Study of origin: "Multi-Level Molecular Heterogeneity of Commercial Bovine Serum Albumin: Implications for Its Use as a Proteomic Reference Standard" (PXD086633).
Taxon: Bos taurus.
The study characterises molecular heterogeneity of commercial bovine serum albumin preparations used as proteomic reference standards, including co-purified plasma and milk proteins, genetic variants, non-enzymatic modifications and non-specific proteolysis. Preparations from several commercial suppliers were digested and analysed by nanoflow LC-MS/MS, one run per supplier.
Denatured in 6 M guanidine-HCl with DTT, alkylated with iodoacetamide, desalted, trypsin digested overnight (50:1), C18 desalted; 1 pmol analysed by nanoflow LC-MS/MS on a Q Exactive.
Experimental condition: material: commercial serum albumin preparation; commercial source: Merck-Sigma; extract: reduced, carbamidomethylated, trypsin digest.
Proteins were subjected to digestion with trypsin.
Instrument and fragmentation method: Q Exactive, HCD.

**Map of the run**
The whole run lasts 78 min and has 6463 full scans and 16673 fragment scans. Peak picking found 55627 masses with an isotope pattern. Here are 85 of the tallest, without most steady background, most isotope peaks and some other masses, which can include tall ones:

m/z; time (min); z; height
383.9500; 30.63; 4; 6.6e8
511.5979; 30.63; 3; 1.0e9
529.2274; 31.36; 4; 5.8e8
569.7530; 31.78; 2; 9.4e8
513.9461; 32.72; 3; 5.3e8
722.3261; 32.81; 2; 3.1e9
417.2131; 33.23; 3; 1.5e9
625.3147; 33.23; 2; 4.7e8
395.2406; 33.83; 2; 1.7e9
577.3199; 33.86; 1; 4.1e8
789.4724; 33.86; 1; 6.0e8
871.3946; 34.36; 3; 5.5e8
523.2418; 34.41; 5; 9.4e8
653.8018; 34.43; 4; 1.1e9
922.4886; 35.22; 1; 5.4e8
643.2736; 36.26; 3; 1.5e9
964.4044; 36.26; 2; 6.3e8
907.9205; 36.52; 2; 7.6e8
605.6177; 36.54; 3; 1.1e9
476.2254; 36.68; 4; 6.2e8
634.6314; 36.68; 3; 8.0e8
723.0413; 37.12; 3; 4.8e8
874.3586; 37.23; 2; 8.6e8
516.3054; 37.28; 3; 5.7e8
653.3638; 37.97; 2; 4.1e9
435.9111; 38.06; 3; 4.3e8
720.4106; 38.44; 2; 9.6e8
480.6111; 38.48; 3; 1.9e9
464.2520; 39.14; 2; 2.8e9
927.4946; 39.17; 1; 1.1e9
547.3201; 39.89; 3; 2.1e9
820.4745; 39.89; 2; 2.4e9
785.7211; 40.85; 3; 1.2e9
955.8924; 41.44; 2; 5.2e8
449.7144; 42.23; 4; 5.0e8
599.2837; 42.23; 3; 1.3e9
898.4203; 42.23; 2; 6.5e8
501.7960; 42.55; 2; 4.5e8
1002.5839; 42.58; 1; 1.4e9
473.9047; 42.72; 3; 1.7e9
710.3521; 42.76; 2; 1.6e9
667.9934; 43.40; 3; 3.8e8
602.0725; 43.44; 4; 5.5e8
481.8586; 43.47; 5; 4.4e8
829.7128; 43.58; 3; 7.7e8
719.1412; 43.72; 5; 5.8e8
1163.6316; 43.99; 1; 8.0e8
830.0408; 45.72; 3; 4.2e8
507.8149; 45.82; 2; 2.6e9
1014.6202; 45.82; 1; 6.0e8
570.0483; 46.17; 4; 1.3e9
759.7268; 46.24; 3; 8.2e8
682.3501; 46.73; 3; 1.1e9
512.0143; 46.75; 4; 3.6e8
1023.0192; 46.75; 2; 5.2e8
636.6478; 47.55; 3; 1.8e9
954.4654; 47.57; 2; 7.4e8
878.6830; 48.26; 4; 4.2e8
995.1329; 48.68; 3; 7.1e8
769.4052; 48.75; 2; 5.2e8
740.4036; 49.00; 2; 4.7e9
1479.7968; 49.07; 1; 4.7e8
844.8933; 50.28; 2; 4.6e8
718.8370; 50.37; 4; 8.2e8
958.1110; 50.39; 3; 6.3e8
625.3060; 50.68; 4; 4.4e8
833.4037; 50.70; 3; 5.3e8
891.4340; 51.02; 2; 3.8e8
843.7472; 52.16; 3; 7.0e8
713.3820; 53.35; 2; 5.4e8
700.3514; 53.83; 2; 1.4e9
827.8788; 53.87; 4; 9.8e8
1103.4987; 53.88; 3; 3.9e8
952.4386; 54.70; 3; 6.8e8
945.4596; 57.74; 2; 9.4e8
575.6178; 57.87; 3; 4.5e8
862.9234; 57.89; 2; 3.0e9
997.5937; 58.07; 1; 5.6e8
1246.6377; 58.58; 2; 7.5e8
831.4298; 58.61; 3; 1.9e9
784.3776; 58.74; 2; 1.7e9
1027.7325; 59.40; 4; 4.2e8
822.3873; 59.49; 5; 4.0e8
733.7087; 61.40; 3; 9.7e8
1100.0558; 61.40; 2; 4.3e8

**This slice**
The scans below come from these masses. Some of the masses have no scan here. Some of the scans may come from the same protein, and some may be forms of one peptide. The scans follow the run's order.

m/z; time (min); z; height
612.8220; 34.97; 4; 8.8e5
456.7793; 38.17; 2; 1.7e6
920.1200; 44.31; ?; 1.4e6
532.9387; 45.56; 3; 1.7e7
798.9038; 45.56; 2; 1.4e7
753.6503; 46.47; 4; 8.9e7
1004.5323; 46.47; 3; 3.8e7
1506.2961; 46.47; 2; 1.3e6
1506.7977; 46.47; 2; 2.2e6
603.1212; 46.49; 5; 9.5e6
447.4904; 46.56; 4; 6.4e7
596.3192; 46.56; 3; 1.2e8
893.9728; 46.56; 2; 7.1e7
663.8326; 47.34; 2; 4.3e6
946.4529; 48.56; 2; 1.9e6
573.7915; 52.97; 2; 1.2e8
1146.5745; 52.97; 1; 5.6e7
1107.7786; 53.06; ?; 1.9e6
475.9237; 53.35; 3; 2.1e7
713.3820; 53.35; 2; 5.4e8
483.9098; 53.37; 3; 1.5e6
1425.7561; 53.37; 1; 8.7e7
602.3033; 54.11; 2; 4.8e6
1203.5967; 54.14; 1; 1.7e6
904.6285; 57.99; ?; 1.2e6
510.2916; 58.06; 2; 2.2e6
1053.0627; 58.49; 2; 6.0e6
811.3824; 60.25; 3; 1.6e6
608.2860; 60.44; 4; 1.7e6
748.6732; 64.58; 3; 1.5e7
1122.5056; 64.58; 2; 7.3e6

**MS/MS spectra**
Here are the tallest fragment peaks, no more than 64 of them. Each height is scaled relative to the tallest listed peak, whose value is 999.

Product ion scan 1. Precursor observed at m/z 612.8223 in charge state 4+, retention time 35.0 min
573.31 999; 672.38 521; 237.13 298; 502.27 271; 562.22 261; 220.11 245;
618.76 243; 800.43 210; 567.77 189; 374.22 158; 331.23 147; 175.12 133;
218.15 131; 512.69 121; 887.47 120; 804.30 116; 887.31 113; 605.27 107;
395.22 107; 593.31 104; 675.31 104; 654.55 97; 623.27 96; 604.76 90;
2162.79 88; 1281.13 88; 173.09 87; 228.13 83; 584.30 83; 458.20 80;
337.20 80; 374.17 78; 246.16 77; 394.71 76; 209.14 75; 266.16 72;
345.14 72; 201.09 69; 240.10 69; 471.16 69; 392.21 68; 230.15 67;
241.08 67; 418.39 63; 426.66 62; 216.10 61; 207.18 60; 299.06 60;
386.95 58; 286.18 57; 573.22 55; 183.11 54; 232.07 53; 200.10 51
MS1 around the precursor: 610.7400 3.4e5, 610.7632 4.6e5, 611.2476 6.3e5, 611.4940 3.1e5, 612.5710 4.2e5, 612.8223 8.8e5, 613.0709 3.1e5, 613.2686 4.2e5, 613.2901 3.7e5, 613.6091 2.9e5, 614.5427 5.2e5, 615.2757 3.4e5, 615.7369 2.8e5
Proposed sequence: EATKTAKDALSSVQESQVAQQAR at M+2 (0.90)
From: Apolipoprotein C-III (APOC3, P19035)
What each peak is:
  573.31 y5
  672.38 y6
  502.27 y4
  800.43 y7
  374.22 y3
  175.12 y1
  887.47 y8
  593.31 b12-H2O^2+
  173.09 a2
  228.13 internal-VQ
  584.30 b6-H2O
  246.16 y2
  345.14 internal-QES
  201.09 b2
  392.21 y7-NH3^2+
  230.15 internal-TK
  216.10 internal-SQ
  200.10 internal-AQ

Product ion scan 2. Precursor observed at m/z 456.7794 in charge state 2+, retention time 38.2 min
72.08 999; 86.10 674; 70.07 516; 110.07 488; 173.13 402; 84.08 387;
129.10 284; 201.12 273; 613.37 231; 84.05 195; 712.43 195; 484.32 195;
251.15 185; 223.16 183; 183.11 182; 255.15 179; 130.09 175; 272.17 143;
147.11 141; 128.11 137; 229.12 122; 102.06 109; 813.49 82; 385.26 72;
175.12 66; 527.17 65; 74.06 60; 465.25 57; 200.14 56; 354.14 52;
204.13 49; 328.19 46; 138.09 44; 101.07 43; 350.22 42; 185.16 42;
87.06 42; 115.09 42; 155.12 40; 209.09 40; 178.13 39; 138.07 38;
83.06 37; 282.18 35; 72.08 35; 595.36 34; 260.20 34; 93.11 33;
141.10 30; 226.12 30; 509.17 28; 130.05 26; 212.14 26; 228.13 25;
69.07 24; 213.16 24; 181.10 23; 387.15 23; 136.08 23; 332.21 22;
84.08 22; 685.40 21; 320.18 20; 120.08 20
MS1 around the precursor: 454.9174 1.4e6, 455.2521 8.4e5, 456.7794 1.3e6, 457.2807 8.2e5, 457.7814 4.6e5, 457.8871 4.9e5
Proposed sequence: VTVEVIPR (0.99)
From: Prothrombin (F2, P00735)
What each peak is:
  72.08 imm(V)
  86.10 imm(L/I)
  70.07 imm(P)
  173.13 a2
  201.12 b2
  613.37 y5
  84.05 imm(E-H2O)
  712.43 y6
  484.32 y4
  183.11 b2-H2O
  255.15 y2-NH3
  272.17 y2
  229.12 internal-VE
  102.06 imm(E)
  813.49 y7
  385.26 y3
  175.12 y1
  74.06 imm(T)
  328.19 internal-VEV
  185.16 internal-VI-CO
  282.18 b3-H2O
  595.36 y5-H2O
  213.16 internal-VI

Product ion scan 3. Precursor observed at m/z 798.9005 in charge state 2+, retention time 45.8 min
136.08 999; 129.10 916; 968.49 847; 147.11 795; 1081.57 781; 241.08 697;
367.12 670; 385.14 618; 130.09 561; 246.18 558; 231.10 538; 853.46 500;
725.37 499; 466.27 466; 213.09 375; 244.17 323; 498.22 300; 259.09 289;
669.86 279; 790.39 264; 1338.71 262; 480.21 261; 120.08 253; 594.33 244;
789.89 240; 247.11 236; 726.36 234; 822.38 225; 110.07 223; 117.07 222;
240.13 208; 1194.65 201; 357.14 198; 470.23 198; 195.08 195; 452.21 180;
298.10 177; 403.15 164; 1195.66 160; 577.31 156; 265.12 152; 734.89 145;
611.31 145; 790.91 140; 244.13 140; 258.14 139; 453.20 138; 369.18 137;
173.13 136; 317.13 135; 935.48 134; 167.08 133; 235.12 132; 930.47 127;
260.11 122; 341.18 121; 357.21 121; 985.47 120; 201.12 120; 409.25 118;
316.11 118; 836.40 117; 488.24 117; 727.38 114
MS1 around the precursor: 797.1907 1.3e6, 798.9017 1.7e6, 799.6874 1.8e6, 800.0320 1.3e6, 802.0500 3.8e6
Proposed sequence: EEGSLLDKMQGYVK (0.99)
From: Apolipoprotein C-III (APOC3, P19035)
What each peak is:
  136.08 imm(Y)
  129.10 y1-H2O
  968.49 y8
  147.11 y1
  1081.57 y9
  241.08 b2-H2O
  385.14 b4-H2O
  130.09 y1-NH3
  246.18 y2
  231.10 a2
  853.46 y7
  725.37 y6
  466.27 y4
  498.22 b5-H2O
  259.09 b2
  669.86 y12^2+
  790.39 parent-NH3^2+
  1338.71 y12
  594.33 y5
  789.89 parent-H2O^2+
  240.13 internal-GSL-H2O
  1194.65 y10
  298.10 b3-H2O
  403.15 b4
  577.31 y5-NH3
  611.31 b6-H2O
  244.13 internal-DK
  258.14 internal-GSL
  173.13 internal-SL-CO
  317.13 internal-MQG
  260.11 internal-MQ
  357.21 internal-LDK
  985.47 b9-H2O
  201.12 internal-SL
  409.25 y3
  316.11 b3

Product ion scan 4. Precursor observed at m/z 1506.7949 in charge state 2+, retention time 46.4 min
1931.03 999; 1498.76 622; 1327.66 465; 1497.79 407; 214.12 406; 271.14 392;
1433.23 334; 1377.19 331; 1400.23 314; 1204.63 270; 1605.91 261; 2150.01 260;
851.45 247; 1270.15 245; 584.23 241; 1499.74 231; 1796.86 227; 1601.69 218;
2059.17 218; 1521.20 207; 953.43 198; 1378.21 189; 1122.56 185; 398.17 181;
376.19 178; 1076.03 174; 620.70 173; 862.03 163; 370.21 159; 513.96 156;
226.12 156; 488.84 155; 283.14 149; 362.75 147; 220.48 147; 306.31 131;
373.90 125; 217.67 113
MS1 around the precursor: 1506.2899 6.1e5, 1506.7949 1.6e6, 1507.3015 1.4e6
Proposed sequence: NVGVSFYADKPEVTQEQKKEFLDVIK at M+1 (0.90)
From: Alpha-1-acid glycoprotein (ORM1, Q3SZR3)
What each peak is:
  1931.03 y16
  1497.79 parent-NH3^2+
  214.12 b2
  271.14 b3
  1433.23 b25^2+
  1204.63 y20^2+
  1605.91 y13
  2059.17 y17
  953.43 b9
  376.19 internal-FLD
  370.21 b4

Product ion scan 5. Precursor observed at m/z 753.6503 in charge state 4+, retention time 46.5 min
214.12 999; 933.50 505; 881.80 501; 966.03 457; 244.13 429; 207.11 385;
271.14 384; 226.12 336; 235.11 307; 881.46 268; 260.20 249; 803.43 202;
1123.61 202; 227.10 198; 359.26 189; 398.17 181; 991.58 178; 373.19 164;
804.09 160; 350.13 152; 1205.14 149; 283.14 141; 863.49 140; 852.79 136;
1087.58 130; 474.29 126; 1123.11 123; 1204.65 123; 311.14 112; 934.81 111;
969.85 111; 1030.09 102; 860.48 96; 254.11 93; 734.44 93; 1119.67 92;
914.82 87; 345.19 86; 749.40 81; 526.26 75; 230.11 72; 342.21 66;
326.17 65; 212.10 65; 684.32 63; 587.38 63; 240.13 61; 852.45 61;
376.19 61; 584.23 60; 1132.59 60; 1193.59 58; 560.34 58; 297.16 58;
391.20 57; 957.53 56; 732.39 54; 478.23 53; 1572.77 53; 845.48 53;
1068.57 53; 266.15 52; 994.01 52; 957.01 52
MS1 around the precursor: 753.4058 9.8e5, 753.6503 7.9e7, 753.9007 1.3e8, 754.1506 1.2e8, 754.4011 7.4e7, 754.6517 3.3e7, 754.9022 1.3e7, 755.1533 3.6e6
Proposed sequence: NVGVSFYADKPEVTQEQKKEFLDVIK (0.99)
From: Alpha-1-acid glycoprotein (ORM1, Q3SZR3)
What each peak is:
  214.12 b2
  933.50 y24^3+
  881.80 y22^3+ M+1
  966.03 y16^2+
  244.13 internal-DK
  207.11 internal-SF-CO
  271.14 b3
  235.11 internal-SF
  881.46 y22^3+
  260.20 y2
  803.43 y13^2+
  1123.61 y19^2+ M+1
  227.10 internal-PE
  359.26 y3
  398.17 internal-SFY
  991.58 y8
  350.13 internal-YAD
  283.14 internal-FY-CO
  863.49 y7
  1087.58 y18^2+
  474.29 y4
  1123.11 y19^2+
  1204.65 y20^2+
  311.14 internal-FY
  1030.09 y17^2+
  254.11 b3-NH3
  734.44 y6
  1119.67 y9
  749.40 parent-NH3^4+
  230.11 internal-TQ
  326.17 internal-PEV
  212.10 internal-TQ-H2O
  684.32 internal-PEVTQE
  587.38 y5
  852.45 y21^3+
  376.19 internal-FLD
  560.34 y9^2+
  391.20 internal-GVSF
  957.53 y16-NH3^2+
  478.23 internal-YADK
  845.48 y7-H2O
  957.01 y16-H2O^2+

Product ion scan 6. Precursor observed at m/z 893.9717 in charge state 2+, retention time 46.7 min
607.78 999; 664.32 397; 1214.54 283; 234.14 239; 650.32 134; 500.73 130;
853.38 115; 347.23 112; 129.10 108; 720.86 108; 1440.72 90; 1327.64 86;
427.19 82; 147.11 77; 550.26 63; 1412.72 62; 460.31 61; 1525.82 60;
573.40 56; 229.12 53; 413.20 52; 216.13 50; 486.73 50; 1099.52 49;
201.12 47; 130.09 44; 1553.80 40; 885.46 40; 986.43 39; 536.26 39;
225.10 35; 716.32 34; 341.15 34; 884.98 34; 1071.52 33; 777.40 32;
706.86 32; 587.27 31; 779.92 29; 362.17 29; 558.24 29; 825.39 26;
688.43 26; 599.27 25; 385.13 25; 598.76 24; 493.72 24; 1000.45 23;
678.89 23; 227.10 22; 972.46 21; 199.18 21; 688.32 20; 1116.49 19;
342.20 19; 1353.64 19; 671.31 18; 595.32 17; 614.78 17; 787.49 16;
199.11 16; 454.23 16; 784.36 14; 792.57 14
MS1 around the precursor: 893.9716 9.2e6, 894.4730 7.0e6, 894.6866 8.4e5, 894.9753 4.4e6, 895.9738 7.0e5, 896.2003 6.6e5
Proposed sequence: VESDREHFVDLLLSK (0.99)
From: Alpha-1-acid glycoprotein (ORM1, Q3SZR3)
What each peak is:
  607.78 b10^2+
  664.32 b11^2+
  1214.54 b10
  234.14 y2
  500.73 b8^2+
  853.38 b7
  347.23 y3
  129.10 y1-H2O
  720.86 b12^2+
  1440.72 b12
  1327.64 b11
  427.19 b7^2+
  147.11 y1
  550.26 b9^2+
  1412.72 a12
  460.31 y4
  573.40 y5
  229.12 b2
  216.13 y2-H2O
  1099.52 b9
  201.12 a2
  130.09 y1-NH3
  1553.80 b13
  885.46 parent-NH3^2+
  716.32 b6
  884.98 parent-H2O^2+
  1071.52 a9
  777.40 b13^2+
  587.27 b5
  779.92 y13^2+
  362.17 internal-FVD
  825.39 a7
  688.43 y6
  598.76 b10-H2O^2+
  1000.45 b8
  678.89 y11^2+
  972.46 a8
  688.32 a6
  342.20 internal-DLL
  787.49 y7

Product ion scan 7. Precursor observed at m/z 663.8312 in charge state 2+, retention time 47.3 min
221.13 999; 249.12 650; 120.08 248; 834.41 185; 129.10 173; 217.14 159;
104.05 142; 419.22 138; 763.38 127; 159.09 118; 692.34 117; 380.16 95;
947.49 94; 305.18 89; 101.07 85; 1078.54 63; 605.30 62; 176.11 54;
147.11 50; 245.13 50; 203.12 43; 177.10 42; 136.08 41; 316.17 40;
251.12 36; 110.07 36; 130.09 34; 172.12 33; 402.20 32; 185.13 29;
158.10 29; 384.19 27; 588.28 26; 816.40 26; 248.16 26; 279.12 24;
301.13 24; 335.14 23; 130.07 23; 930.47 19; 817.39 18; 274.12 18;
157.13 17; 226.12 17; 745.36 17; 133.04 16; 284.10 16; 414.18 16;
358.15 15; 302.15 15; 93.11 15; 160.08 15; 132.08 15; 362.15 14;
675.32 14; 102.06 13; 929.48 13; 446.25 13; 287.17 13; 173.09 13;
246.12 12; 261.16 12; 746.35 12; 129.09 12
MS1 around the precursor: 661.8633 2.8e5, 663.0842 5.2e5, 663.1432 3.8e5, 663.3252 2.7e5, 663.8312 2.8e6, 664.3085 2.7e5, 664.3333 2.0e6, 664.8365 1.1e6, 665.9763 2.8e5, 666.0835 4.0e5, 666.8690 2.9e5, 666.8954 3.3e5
Proposed sequence: TFMLAASWNGTK (0.99)
From: Alpha-1-acid glycoprotein (ORM1, Q3SZR3)
What each peak is:
  221.13 a2
  249.12 b2
  120.08 imm(F)
  834.41 y8
  129.10 y1-H2O
  217.14 internal-ML-CO
  104.05 imm(M)
  419.22 y4
  763.38 y7
  159.09 imm(W)
  692.34 y6
  380.16 b3
  947.49 y9
  305.18 y3
  1078.54 y10
  605.30 y5
  147.11 y1
  245.13 internal-ML
  316.17 internal-MLA
  251.12 internal-FM-CO
  130.09 y1-NH3
  402.20 y4-NH3
  185.13 internal-LA
  588.28 y5-NH3
  816.40 y8-H2O
  248.16 y2
  279.12 internal-FM
  301.13 internal-WN
  930.47 y9-NH3
  817.39 y8-NH3
  274.12 internal-SW
  157.13 internal-LA-CO
  745.36 y7-H2O
  358.15 internal-WNG
  362.15 b3-H2O
  929.48 y9-H2O
  287.17 y3-H2O
  246.12 internal-SW-CO
  746.35 y7-NH3

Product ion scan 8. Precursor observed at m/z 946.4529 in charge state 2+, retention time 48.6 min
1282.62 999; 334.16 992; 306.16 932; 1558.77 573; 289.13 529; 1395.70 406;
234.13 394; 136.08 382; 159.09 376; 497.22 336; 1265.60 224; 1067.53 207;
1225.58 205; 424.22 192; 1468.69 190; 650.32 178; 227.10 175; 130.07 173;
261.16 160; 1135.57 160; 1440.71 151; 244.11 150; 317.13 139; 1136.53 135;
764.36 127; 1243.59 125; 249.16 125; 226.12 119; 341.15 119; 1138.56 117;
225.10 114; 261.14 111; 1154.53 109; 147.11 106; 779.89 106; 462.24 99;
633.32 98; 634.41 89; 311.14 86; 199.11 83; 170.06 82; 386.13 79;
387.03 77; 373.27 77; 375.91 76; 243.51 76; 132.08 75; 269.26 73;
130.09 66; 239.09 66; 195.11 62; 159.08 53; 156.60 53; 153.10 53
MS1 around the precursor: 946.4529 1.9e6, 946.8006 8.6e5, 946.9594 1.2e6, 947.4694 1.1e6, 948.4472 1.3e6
Proposed sequence: WFYIGSAFRNPEYNK (0.90)
From: Alpha-1-acid glycoprotein (ORM1, Q3SZR3)
What each peak is:
  1282.62 y11
  334.16 b2
  306.16 a2
  1558.77 y13
  1395.70 y12
  136.08 imm(Y)
  159.09 imm(W)
  497.22 b3
  1265.60 y11-NH3
  1067.53 y8
  1225.58 y10
  424.22 y3
  1468.69 b12
  650.32 y5
  227.10 internal-PE
  261.16 y2
  1440.71 a12
  764.36 y6
  341.15 internal-NPE
  1138.56 y9
  147.11 y1
  779.89 y13^2+
  311.14 internal-FY
  199.11 internal-PE-CO
  130.09 y1-NH3

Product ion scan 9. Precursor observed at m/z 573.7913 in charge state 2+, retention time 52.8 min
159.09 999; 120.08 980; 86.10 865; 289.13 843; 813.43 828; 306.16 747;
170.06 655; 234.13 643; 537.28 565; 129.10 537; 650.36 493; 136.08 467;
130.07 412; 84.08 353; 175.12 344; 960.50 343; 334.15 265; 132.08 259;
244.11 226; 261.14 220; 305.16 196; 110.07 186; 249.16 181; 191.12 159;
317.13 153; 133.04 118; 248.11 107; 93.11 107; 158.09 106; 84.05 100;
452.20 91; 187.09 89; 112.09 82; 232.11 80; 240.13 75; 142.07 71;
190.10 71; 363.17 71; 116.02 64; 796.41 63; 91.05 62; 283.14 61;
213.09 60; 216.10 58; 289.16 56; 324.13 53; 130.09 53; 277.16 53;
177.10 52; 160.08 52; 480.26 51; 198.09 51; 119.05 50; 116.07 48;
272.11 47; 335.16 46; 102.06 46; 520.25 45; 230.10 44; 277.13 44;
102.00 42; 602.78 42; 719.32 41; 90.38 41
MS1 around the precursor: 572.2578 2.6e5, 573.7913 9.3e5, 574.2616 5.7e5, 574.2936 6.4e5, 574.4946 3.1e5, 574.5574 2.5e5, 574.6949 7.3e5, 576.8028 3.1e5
Against scan 8, this peptide measures about 745.32 Da lighter. Recurring here: that scan's b2. Shifted by that mass: scan 8's y10 to 480.26 (y4 here), y12 to 650.36 (y6 here).
Proposed sequence: WFYIGSAFR (0.99)
From: Alpha-1-acid glycoprotein (ORM1, Q3SZR3)
What each peak is:
  159.09 imm(W)
  120.08 imm(F)
  86.10 imm(L/I)
  813.43 y7
  306.16 a2
  537.28 y5
  650.36 y6
  136.08 imm(Y)
  175.12 y1
  960.50 y8
  334.15 b2
  305.16 y2-NH3
  249.16 internal-YI-CO
  158.09 y1-NH3
  112.09 imm(R-NH3)
  363.17 internal-GSAF
  796.41 y7-NH3
  216.10 internal-GSA
  277.16 internal-YI
  480.26 y4
  198.09 internal-GSA-H2O
  520.25 y5-NH3

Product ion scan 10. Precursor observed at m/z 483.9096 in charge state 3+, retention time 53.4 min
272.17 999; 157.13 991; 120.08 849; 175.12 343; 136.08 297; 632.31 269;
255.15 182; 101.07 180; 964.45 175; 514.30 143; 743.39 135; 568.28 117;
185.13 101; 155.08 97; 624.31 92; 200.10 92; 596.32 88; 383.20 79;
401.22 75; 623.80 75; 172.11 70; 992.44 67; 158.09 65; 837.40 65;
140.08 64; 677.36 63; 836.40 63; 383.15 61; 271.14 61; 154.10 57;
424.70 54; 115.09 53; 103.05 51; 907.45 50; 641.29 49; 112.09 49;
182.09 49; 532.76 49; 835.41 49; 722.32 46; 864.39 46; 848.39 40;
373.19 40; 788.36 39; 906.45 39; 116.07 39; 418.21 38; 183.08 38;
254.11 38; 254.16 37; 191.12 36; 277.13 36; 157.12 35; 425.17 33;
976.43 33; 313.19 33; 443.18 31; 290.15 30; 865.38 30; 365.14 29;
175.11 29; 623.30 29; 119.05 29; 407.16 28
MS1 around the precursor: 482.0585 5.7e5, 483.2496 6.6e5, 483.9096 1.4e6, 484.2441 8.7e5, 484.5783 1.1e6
Proposed sequence: no confident match

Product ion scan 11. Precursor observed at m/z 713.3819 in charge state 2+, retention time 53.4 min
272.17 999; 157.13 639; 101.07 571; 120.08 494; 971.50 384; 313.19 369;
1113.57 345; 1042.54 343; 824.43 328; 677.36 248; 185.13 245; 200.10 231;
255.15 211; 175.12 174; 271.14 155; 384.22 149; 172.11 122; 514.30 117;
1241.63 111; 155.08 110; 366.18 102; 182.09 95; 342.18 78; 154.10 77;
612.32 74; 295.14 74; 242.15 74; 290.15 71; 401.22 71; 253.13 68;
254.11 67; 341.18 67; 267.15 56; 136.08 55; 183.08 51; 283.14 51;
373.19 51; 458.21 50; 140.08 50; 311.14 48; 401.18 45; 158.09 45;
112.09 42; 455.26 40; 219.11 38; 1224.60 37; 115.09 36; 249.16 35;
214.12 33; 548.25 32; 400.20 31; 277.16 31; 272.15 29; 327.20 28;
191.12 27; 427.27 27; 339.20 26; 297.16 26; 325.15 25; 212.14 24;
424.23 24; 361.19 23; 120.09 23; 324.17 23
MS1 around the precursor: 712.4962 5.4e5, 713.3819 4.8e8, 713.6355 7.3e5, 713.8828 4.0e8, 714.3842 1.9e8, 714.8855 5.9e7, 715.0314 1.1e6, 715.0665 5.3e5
Proposed sequence: AIQAAFFYLEPR (0.99)
From: Alpha-1-acid glycoprotein (ORM1, Q3SZR3)
What each peak is:
  272.17 y2
  157.13 a2
  101.07 imm(Q)
  120.08 imm(F)
  971.50 y7
  313.19 b3
  1113.57 y9
  1042.54 y8
  824.43 y6
  677.36 y5
  185.13 b2
  200.10 internal-QA
  255.15 y2-NH3
  175.12 y1
  271.14 internal-QAA
  384.22 b4
  172.11 internal-QA-CO
  514.30 y4
  1241.63 y10
  366.18 internal-AFF
  612.32 y10-H2O^2+
  295.14 internal-FF
  242.15 internal-IQ
  290.15 internal-AAF
  401.22 y3
  267.15 internal-FF-CO
  136.08 imm(Y)
  283.14 internal-FY-CO
  458.21 internal-FFY
  311.14 internal-FY
  158.09 y1-NH3
  112.09 imm(R-NH3)
  455.26 b5
  219.11 internal-AF
  1224.60 y10-NH3
  249.16 internal-YL-CO
  277.16 internal-YL
  191.12 internal-AF-CO
  427.27 a5
  424.23 internal-FYL

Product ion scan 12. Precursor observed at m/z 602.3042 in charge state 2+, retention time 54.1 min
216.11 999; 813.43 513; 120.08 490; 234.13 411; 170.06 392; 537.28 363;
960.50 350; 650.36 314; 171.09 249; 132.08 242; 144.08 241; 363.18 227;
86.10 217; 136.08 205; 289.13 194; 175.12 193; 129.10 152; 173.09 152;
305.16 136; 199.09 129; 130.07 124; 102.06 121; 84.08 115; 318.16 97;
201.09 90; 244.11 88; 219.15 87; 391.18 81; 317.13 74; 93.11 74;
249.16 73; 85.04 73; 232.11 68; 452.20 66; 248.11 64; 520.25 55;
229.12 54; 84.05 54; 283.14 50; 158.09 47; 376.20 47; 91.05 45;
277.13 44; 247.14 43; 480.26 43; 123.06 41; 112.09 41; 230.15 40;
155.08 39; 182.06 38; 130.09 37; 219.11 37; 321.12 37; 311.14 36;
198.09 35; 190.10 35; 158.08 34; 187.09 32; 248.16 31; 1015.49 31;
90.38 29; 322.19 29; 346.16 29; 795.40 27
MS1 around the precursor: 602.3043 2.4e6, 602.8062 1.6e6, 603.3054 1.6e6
Compared with scan 9, the neutral mass is about 57.03 Da heavier. The peaks in common include that scan's y1, y4, y5, y6, y7 and y8. Shifted by that mass: scan 9's b2 to 391.18.
Proposed sequence: (cam)-WFYIGSAFR (0.90)
From: Alpha-1-acid glycoprotein (ORM1, Q3SZR3)
What each peak is:
  216.11 a1
  813.43 y7
  120.08 imm(F)
  537.28 y5
  960.50 y8
  650.36 y6
  363.18 a2
  86.10 imm(L/I)
  136.08 imm(Y)
  175.12 y1
  305.16 y2-NH3
  391.18 b2
  520.25 y5-NH3
  283.14 internal-FY-CO
  158.09 y1-NH3
  376.20 y3-NH3
  480.26 y4
  112.09 imm(R-NH3)
  219.11 internal-AF
  311.14 internal-FY
  322.19 y2

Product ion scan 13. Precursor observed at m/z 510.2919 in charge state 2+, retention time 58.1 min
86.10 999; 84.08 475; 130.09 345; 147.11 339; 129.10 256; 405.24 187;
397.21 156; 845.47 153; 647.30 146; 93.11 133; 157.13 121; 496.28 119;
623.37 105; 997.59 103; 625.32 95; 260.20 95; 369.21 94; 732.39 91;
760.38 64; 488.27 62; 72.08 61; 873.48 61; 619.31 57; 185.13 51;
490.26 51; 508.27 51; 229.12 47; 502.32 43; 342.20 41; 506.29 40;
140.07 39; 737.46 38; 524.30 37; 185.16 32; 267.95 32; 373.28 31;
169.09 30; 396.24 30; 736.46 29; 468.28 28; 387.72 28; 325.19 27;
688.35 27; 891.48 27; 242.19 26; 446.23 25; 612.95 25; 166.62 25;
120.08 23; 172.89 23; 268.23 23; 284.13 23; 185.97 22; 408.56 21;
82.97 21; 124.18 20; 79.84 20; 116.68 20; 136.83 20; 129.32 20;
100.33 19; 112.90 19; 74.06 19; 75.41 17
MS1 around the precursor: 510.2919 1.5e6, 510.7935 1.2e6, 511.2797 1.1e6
Proposed sequence: KLM(ox)EEILK (0.99)
From: Axonemal dynein light chain domain containing 1 (AXDND1, E1BJH9)
What each peak is:
  86.10 imm(L/I)
  84.08 imm(K-NH3)
  130.09 y1-NH3
  147.11 y1
  129.10 y1-H2O
  647.30 b5
  260.20 y2
  760.38 b6
  873.48 b7
  619.31 a5
  502.32 y4
  373.28 y3
  891.48 y7
  242.19 b2

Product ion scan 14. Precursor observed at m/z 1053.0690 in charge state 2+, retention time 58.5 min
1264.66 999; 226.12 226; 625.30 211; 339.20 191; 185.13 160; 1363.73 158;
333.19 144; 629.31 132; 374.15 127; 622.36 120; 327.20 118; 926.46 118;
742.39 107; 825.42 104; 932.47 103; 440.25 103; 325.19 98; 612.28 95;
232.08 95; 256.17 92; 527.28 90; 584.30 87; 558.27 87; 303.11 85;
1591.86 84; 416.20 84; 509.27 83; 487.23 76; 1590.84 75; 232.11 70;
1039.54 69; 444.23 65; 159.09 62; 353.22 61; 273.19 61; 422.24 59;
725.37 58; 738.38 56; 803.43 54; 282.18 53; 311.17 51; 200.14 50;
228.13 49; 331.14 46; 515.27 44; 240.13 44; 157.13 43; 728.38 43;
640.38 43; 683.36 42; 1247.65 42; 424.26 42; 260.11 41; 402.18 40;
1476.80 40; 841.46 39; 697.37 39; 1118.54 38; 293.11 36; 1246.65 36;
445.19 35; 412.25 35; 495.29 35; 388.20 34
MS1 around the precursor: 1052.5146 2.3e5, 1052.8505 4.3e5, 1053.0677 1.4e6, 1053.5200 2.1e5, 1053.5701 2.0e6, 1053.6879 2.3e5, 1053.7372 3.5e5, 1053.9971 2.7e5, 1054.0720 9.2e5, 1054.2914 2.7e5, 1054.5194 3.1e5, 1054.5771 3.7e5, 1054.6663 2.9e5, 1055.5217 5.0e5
Proposed sequence: LAAC(cam)VNLVPQITSIYEWK (0.90)
From: Protein CutA (CUTA, F1N5T0)
What each peak is:
  1264.66 y10
  226.12 internal-PQ
  625.30 y4
  339.20 internal-PQI
  185.13 b2
  1363.73 y11
  333.19 y2
  629.31 b6
  374.15 internal-C(cam)VN
  327.20 internal-VNL
  926.46 y7
  742.39 b7
  825.42 y6
  440.25 internal-PQIT
  325.19 internal-VPQ
  612.28 b6-NH3
  232.08 internal-AC(cam)
  256.17 b3
  527.28 internal-PQITS
  303.11 internal-AAC(cam)
  1591.86 y13 M+1
  416.20 b4
  1590.84 y13
  232.11 internal-C(cam)V-CO
  1039.54 y8
  444.23 y3-H2O
  159.09 imm(W)
  725.37 b7-NH3
  738.38 y5
  200.14 internal-NL-CO
  228.13 internal-NL
  331.14 internal-AC(cam)V
  515.27 b5
  157.13 a2
  1247.65 y10-H2O M+1
  424.26 internal-NLVP
  260.11 internal-C(cam)V
  402.18 internal-AAC(cam)V
  1476.80 y12
  841.46 b8
  293.11 internal-YE
  1246.65 y10-H2O
  445.19 internal-AC(cam)VN
  388.20 a4

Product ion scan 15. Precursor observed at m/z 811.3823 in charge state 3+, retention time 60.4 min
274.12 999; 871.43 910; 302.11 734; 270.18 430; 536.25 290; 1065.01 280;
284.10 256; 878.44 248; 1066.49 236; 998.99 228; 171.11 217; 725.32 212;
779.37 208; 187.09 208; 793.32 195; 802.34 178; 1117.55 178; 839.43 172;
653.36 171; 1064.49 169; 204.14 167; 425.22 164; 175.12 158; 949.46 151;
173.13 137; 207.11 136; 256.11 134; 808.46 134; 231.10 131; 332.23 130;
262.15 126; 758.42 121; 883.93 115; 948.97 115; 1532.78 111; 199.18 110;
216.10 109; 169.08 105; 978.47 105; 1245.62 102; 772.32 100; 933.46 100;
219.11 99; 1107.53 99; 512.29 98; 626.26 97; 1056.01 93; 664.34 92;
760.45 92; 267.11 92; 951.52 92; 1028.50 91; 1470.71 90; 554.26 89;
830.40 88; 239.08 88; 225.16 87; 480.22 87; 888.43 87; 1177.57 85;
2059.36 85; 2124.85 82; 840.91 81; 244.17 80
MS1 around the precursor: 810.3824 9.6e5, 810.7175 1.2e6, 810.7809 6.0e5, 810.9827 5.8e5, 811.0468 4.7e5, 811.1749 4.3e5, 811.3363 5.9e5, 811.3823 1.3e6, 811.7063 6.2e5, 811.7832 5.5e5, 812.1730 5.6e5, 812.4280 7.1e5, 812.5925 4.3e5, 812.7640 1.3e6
Proposed sequence: DWMTESFSSLKDYWSSFKGK at M+3 (0.99)
From: Apolipoprotein C-III (APOC3, P19035)
What each peak is:
  274.12 a2
  302.11 b2
  284.10 b2-H2O
  998.99 y17^2+
  1117.55 y9
  839.43 y7
  653.36 y6
  1064.49 y18^2+
  204.14 y2
  332.23 y3
  883.93 y15^2+
  1532.78 y13
  1245.62 y10
  1056.01 y18-NH3^2+

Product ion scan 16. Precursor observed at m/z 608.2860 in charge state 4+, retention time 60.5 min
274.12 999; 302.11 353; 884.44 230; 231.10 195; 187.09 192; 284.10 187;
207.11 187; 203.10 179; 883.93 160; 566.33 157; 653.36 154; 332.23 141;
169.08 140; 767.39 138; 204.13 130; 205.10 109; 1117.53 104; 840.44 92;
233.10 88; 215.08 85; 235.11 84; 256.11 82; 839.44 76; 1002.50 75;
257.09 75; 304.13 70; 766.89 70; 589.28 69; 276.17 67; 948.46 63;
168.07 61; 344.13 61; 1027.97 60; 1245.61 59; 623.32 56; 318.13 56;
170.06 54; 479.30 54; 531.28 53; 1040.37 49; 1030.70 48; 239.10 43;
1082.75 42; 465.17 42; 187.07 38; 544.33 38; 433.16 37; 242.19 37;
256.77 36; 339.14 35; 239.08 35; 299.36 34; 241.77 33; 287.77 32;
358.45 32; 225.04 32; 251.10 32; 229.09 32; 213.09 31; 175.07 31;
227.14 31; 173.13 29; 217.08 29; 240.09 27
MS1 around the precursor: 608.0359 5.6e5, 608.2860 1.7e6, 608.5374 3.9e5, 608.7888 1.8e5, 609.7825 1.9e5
Proposed sequence: DWMTESFSSLKDYWSSFKGK at M+1 (0.99)
From: Apolipoprotein C-III (APOC3, P19035)
What each peak is:
  274.12 a2
  302.11 b2
  231.10 internal-TE
  284.10 b2-H2O
  207.11 internal-SF-CO
  203.10 internal-TE-CO
  883.93 y15^2+
  566.33 y5
  653.36 y6
  332.23 y3
  767.39 y13^2+ M+1
  204.13 y2
  205.10 internal-MT-CO
  1117.53 y9
  840.44 y7 M+1
  233.10 internal-MT
  215.08 internal-MT-H2O
  235.11 internal-SF
  839.44 y7
  1002.50 y8
  766.89 y13^2+
  276.17 internal-FK
  948.46 y16^2+
  1245.61 y10
  623.32 y10^2+
  318.13 internal-WM
  479.30 y4
  465.17 internal-DYW
  433.16 b3
  242.19 internal-LK
  175.07 internal-SS
  217.08 internal-ES

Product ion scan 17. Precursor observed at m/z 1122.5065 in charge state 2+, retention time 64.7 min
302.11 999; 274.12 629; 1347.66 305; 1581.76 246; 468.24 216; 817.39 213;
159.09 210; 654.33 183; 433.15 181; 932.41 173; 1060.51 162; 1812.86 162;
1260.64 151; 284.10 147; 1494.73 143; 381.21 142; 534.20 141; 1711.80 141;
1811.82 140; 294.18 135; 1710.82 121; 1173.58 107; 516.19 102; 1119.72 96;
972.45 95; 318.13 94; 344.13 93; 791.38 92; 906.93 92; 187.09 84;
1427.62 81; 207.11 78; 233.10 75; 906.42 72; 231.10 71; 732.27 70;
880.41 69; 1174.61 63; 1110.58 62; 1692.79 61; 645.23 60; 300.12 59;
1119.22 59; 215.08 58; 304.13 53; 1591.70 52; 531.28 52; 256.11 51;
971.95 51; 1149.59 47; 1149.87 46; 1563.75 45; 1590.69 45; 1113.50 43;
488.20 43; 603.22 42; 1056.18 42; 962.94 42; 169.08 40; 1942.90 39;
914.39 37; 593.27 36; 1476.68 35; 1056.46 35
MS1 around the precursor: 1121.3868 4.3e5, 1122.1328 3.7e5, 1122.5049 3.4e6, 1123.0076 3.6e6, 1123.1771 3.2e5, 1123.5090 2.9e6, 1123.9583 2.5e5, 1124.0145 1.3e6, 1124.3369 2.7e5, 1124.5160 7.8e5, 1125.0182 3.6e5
Proposed sequence: DWMTESFSSLKDYWSSFK (0.99)
From: Apolipoprotein C-III (APOC3, P19035)
What each peak is:
  302.11 b2
  274.12 a2
  1347.66 y11
  1581.76 y13
  468.24 y4
  817.39 y6
  159.09 imm(W)
  654.33 y5
  433.15 b3
  932.41 y7
  1060.51 y8
  1260.64 y10
  284.10 b2-H2O
  1494.73 y12
  381.21 y3
  534.20 b4
  294.18 y2
  1710.82 y14
  1173.58 y9
  516.19 b4-H2O
  972.45 y16^2+ M+1
  318.13 internal-WM
  791.38 y13^2+
  906.93 y15^2+ M+1
  1427.62 b12
  233.10 internal-MT
  906.42 y15^2+
  231.10 internal-TE
  732.27 b6-H2O
  1692.79 y14-H2O
  645.23 b5-H2O
  215.08 internal-MT-H2O
  1591.70 b13 M+1
  971.95 y16^2+
  1563.75 y13-H2O
  1590.69 b13
  1113.50 parent-H2O^2+
  962.94 y16-H2O^2+
  1942.90 y16
  914.39 y7-H2O
  593.27 internal-KDYW
  1056.46 y17-NH3^2+

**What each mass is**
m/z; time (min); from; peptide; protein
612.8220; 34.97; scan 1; EATKTAKDALSSVQESQVAQQAR at M+2; APOC3
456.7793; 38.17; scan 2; VTVEVIPR; F2
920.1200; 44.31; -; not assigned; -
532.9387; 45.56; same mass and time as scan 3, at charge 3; EEGSLLDKMQGYVK; APOC3
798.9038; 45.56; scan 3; EEGSLLDKMQGYVK; APOC3
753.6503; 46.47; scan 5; NVGVSFYADKPEVTQEQKKEFLDVIK; ORM1
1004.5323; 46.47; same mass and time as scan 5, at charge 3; NVGVSFYADKPEVTQEQKKEFLDVIK; ORM1
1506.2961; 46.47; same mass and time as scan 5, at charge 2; NVGVSFYADKPEVTQEQKKEFLDVIK; ORM1
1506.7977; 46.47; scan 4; NVGVSFYADKPEVTQEQKKEFLDVIK at M+1; ORM1
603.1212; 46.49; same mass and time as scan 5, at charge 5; NVGVSFYADKPEVTQEQKKEFLDVIK; ORM1
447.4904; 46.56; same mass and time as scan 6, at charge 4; VESDREHFVDLLLSK; ORM1
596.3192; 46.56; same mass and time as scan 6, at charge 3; VESDREHFVDLLLSK; ORM1
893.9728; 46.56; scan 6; VESDREHFVDLLLSK; ORM1
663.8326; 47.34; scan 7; TFMLAASWNGTK; ORM1
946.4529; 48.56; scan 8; WFYIGSAFRNPEYNK; ORM1
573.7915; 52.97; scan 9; WFYIGSAFR; ORM1
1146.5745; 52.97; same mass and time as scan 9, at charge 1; WFYIGSAFR; ORM1
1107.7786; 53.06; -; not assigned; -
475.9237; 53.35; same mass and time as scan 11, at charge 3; AIQAAFFYLEPR; ORM1
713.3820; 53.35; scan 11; AIQAAFFYLEPR; ORM1
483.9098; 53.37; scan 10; not assigned; -
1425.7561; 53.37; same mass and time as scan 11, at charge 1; AIQAAFFYLEPR; ORM1
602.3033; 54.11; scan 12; (cam)-WFYIGSAFR; ORM1
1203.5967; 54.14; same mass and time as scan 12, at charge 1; (cam)-WFYIGSAFR; ORM1
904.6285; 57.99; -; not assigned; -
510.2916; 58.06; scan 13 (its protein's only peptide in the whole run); KLM(ox)EEILK; AXDND1 (rests on one peptide)
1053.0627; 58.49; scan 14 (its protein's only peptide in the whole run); LAAC(cam)VNLVPQITSIYEWK; CUTA (rests on one peptide)
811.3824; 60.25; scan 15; DWMTESFSSLKDYWSSFKGK at M+3; APOC3
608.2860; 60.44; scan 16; DWMTESFSSLKDYWSSFKGK at M+1; APOC3
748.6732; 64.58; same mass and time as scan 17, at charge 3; DWMTESFSSLKDYWSSFK; APOC3
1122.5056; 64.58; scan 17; DWMTESFSSLKDYWSSFK; APOC3

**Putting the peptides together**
- Scans 1, 3, 15, 16 and 17: 4 peptides of Apolipoprotein C-III (APOC3, P19035). These scans cover residues 24-80 of its 96 residues.
- Scans 4, 5, 6, 7, 8, 9, 11 and 12: 6 peptides of Alpha-1-acid glycoprotein (ORM1, Q3SZR3). These scans cover residues 44-58, 62-73, 110-124 and 128-165 of its 202 residues.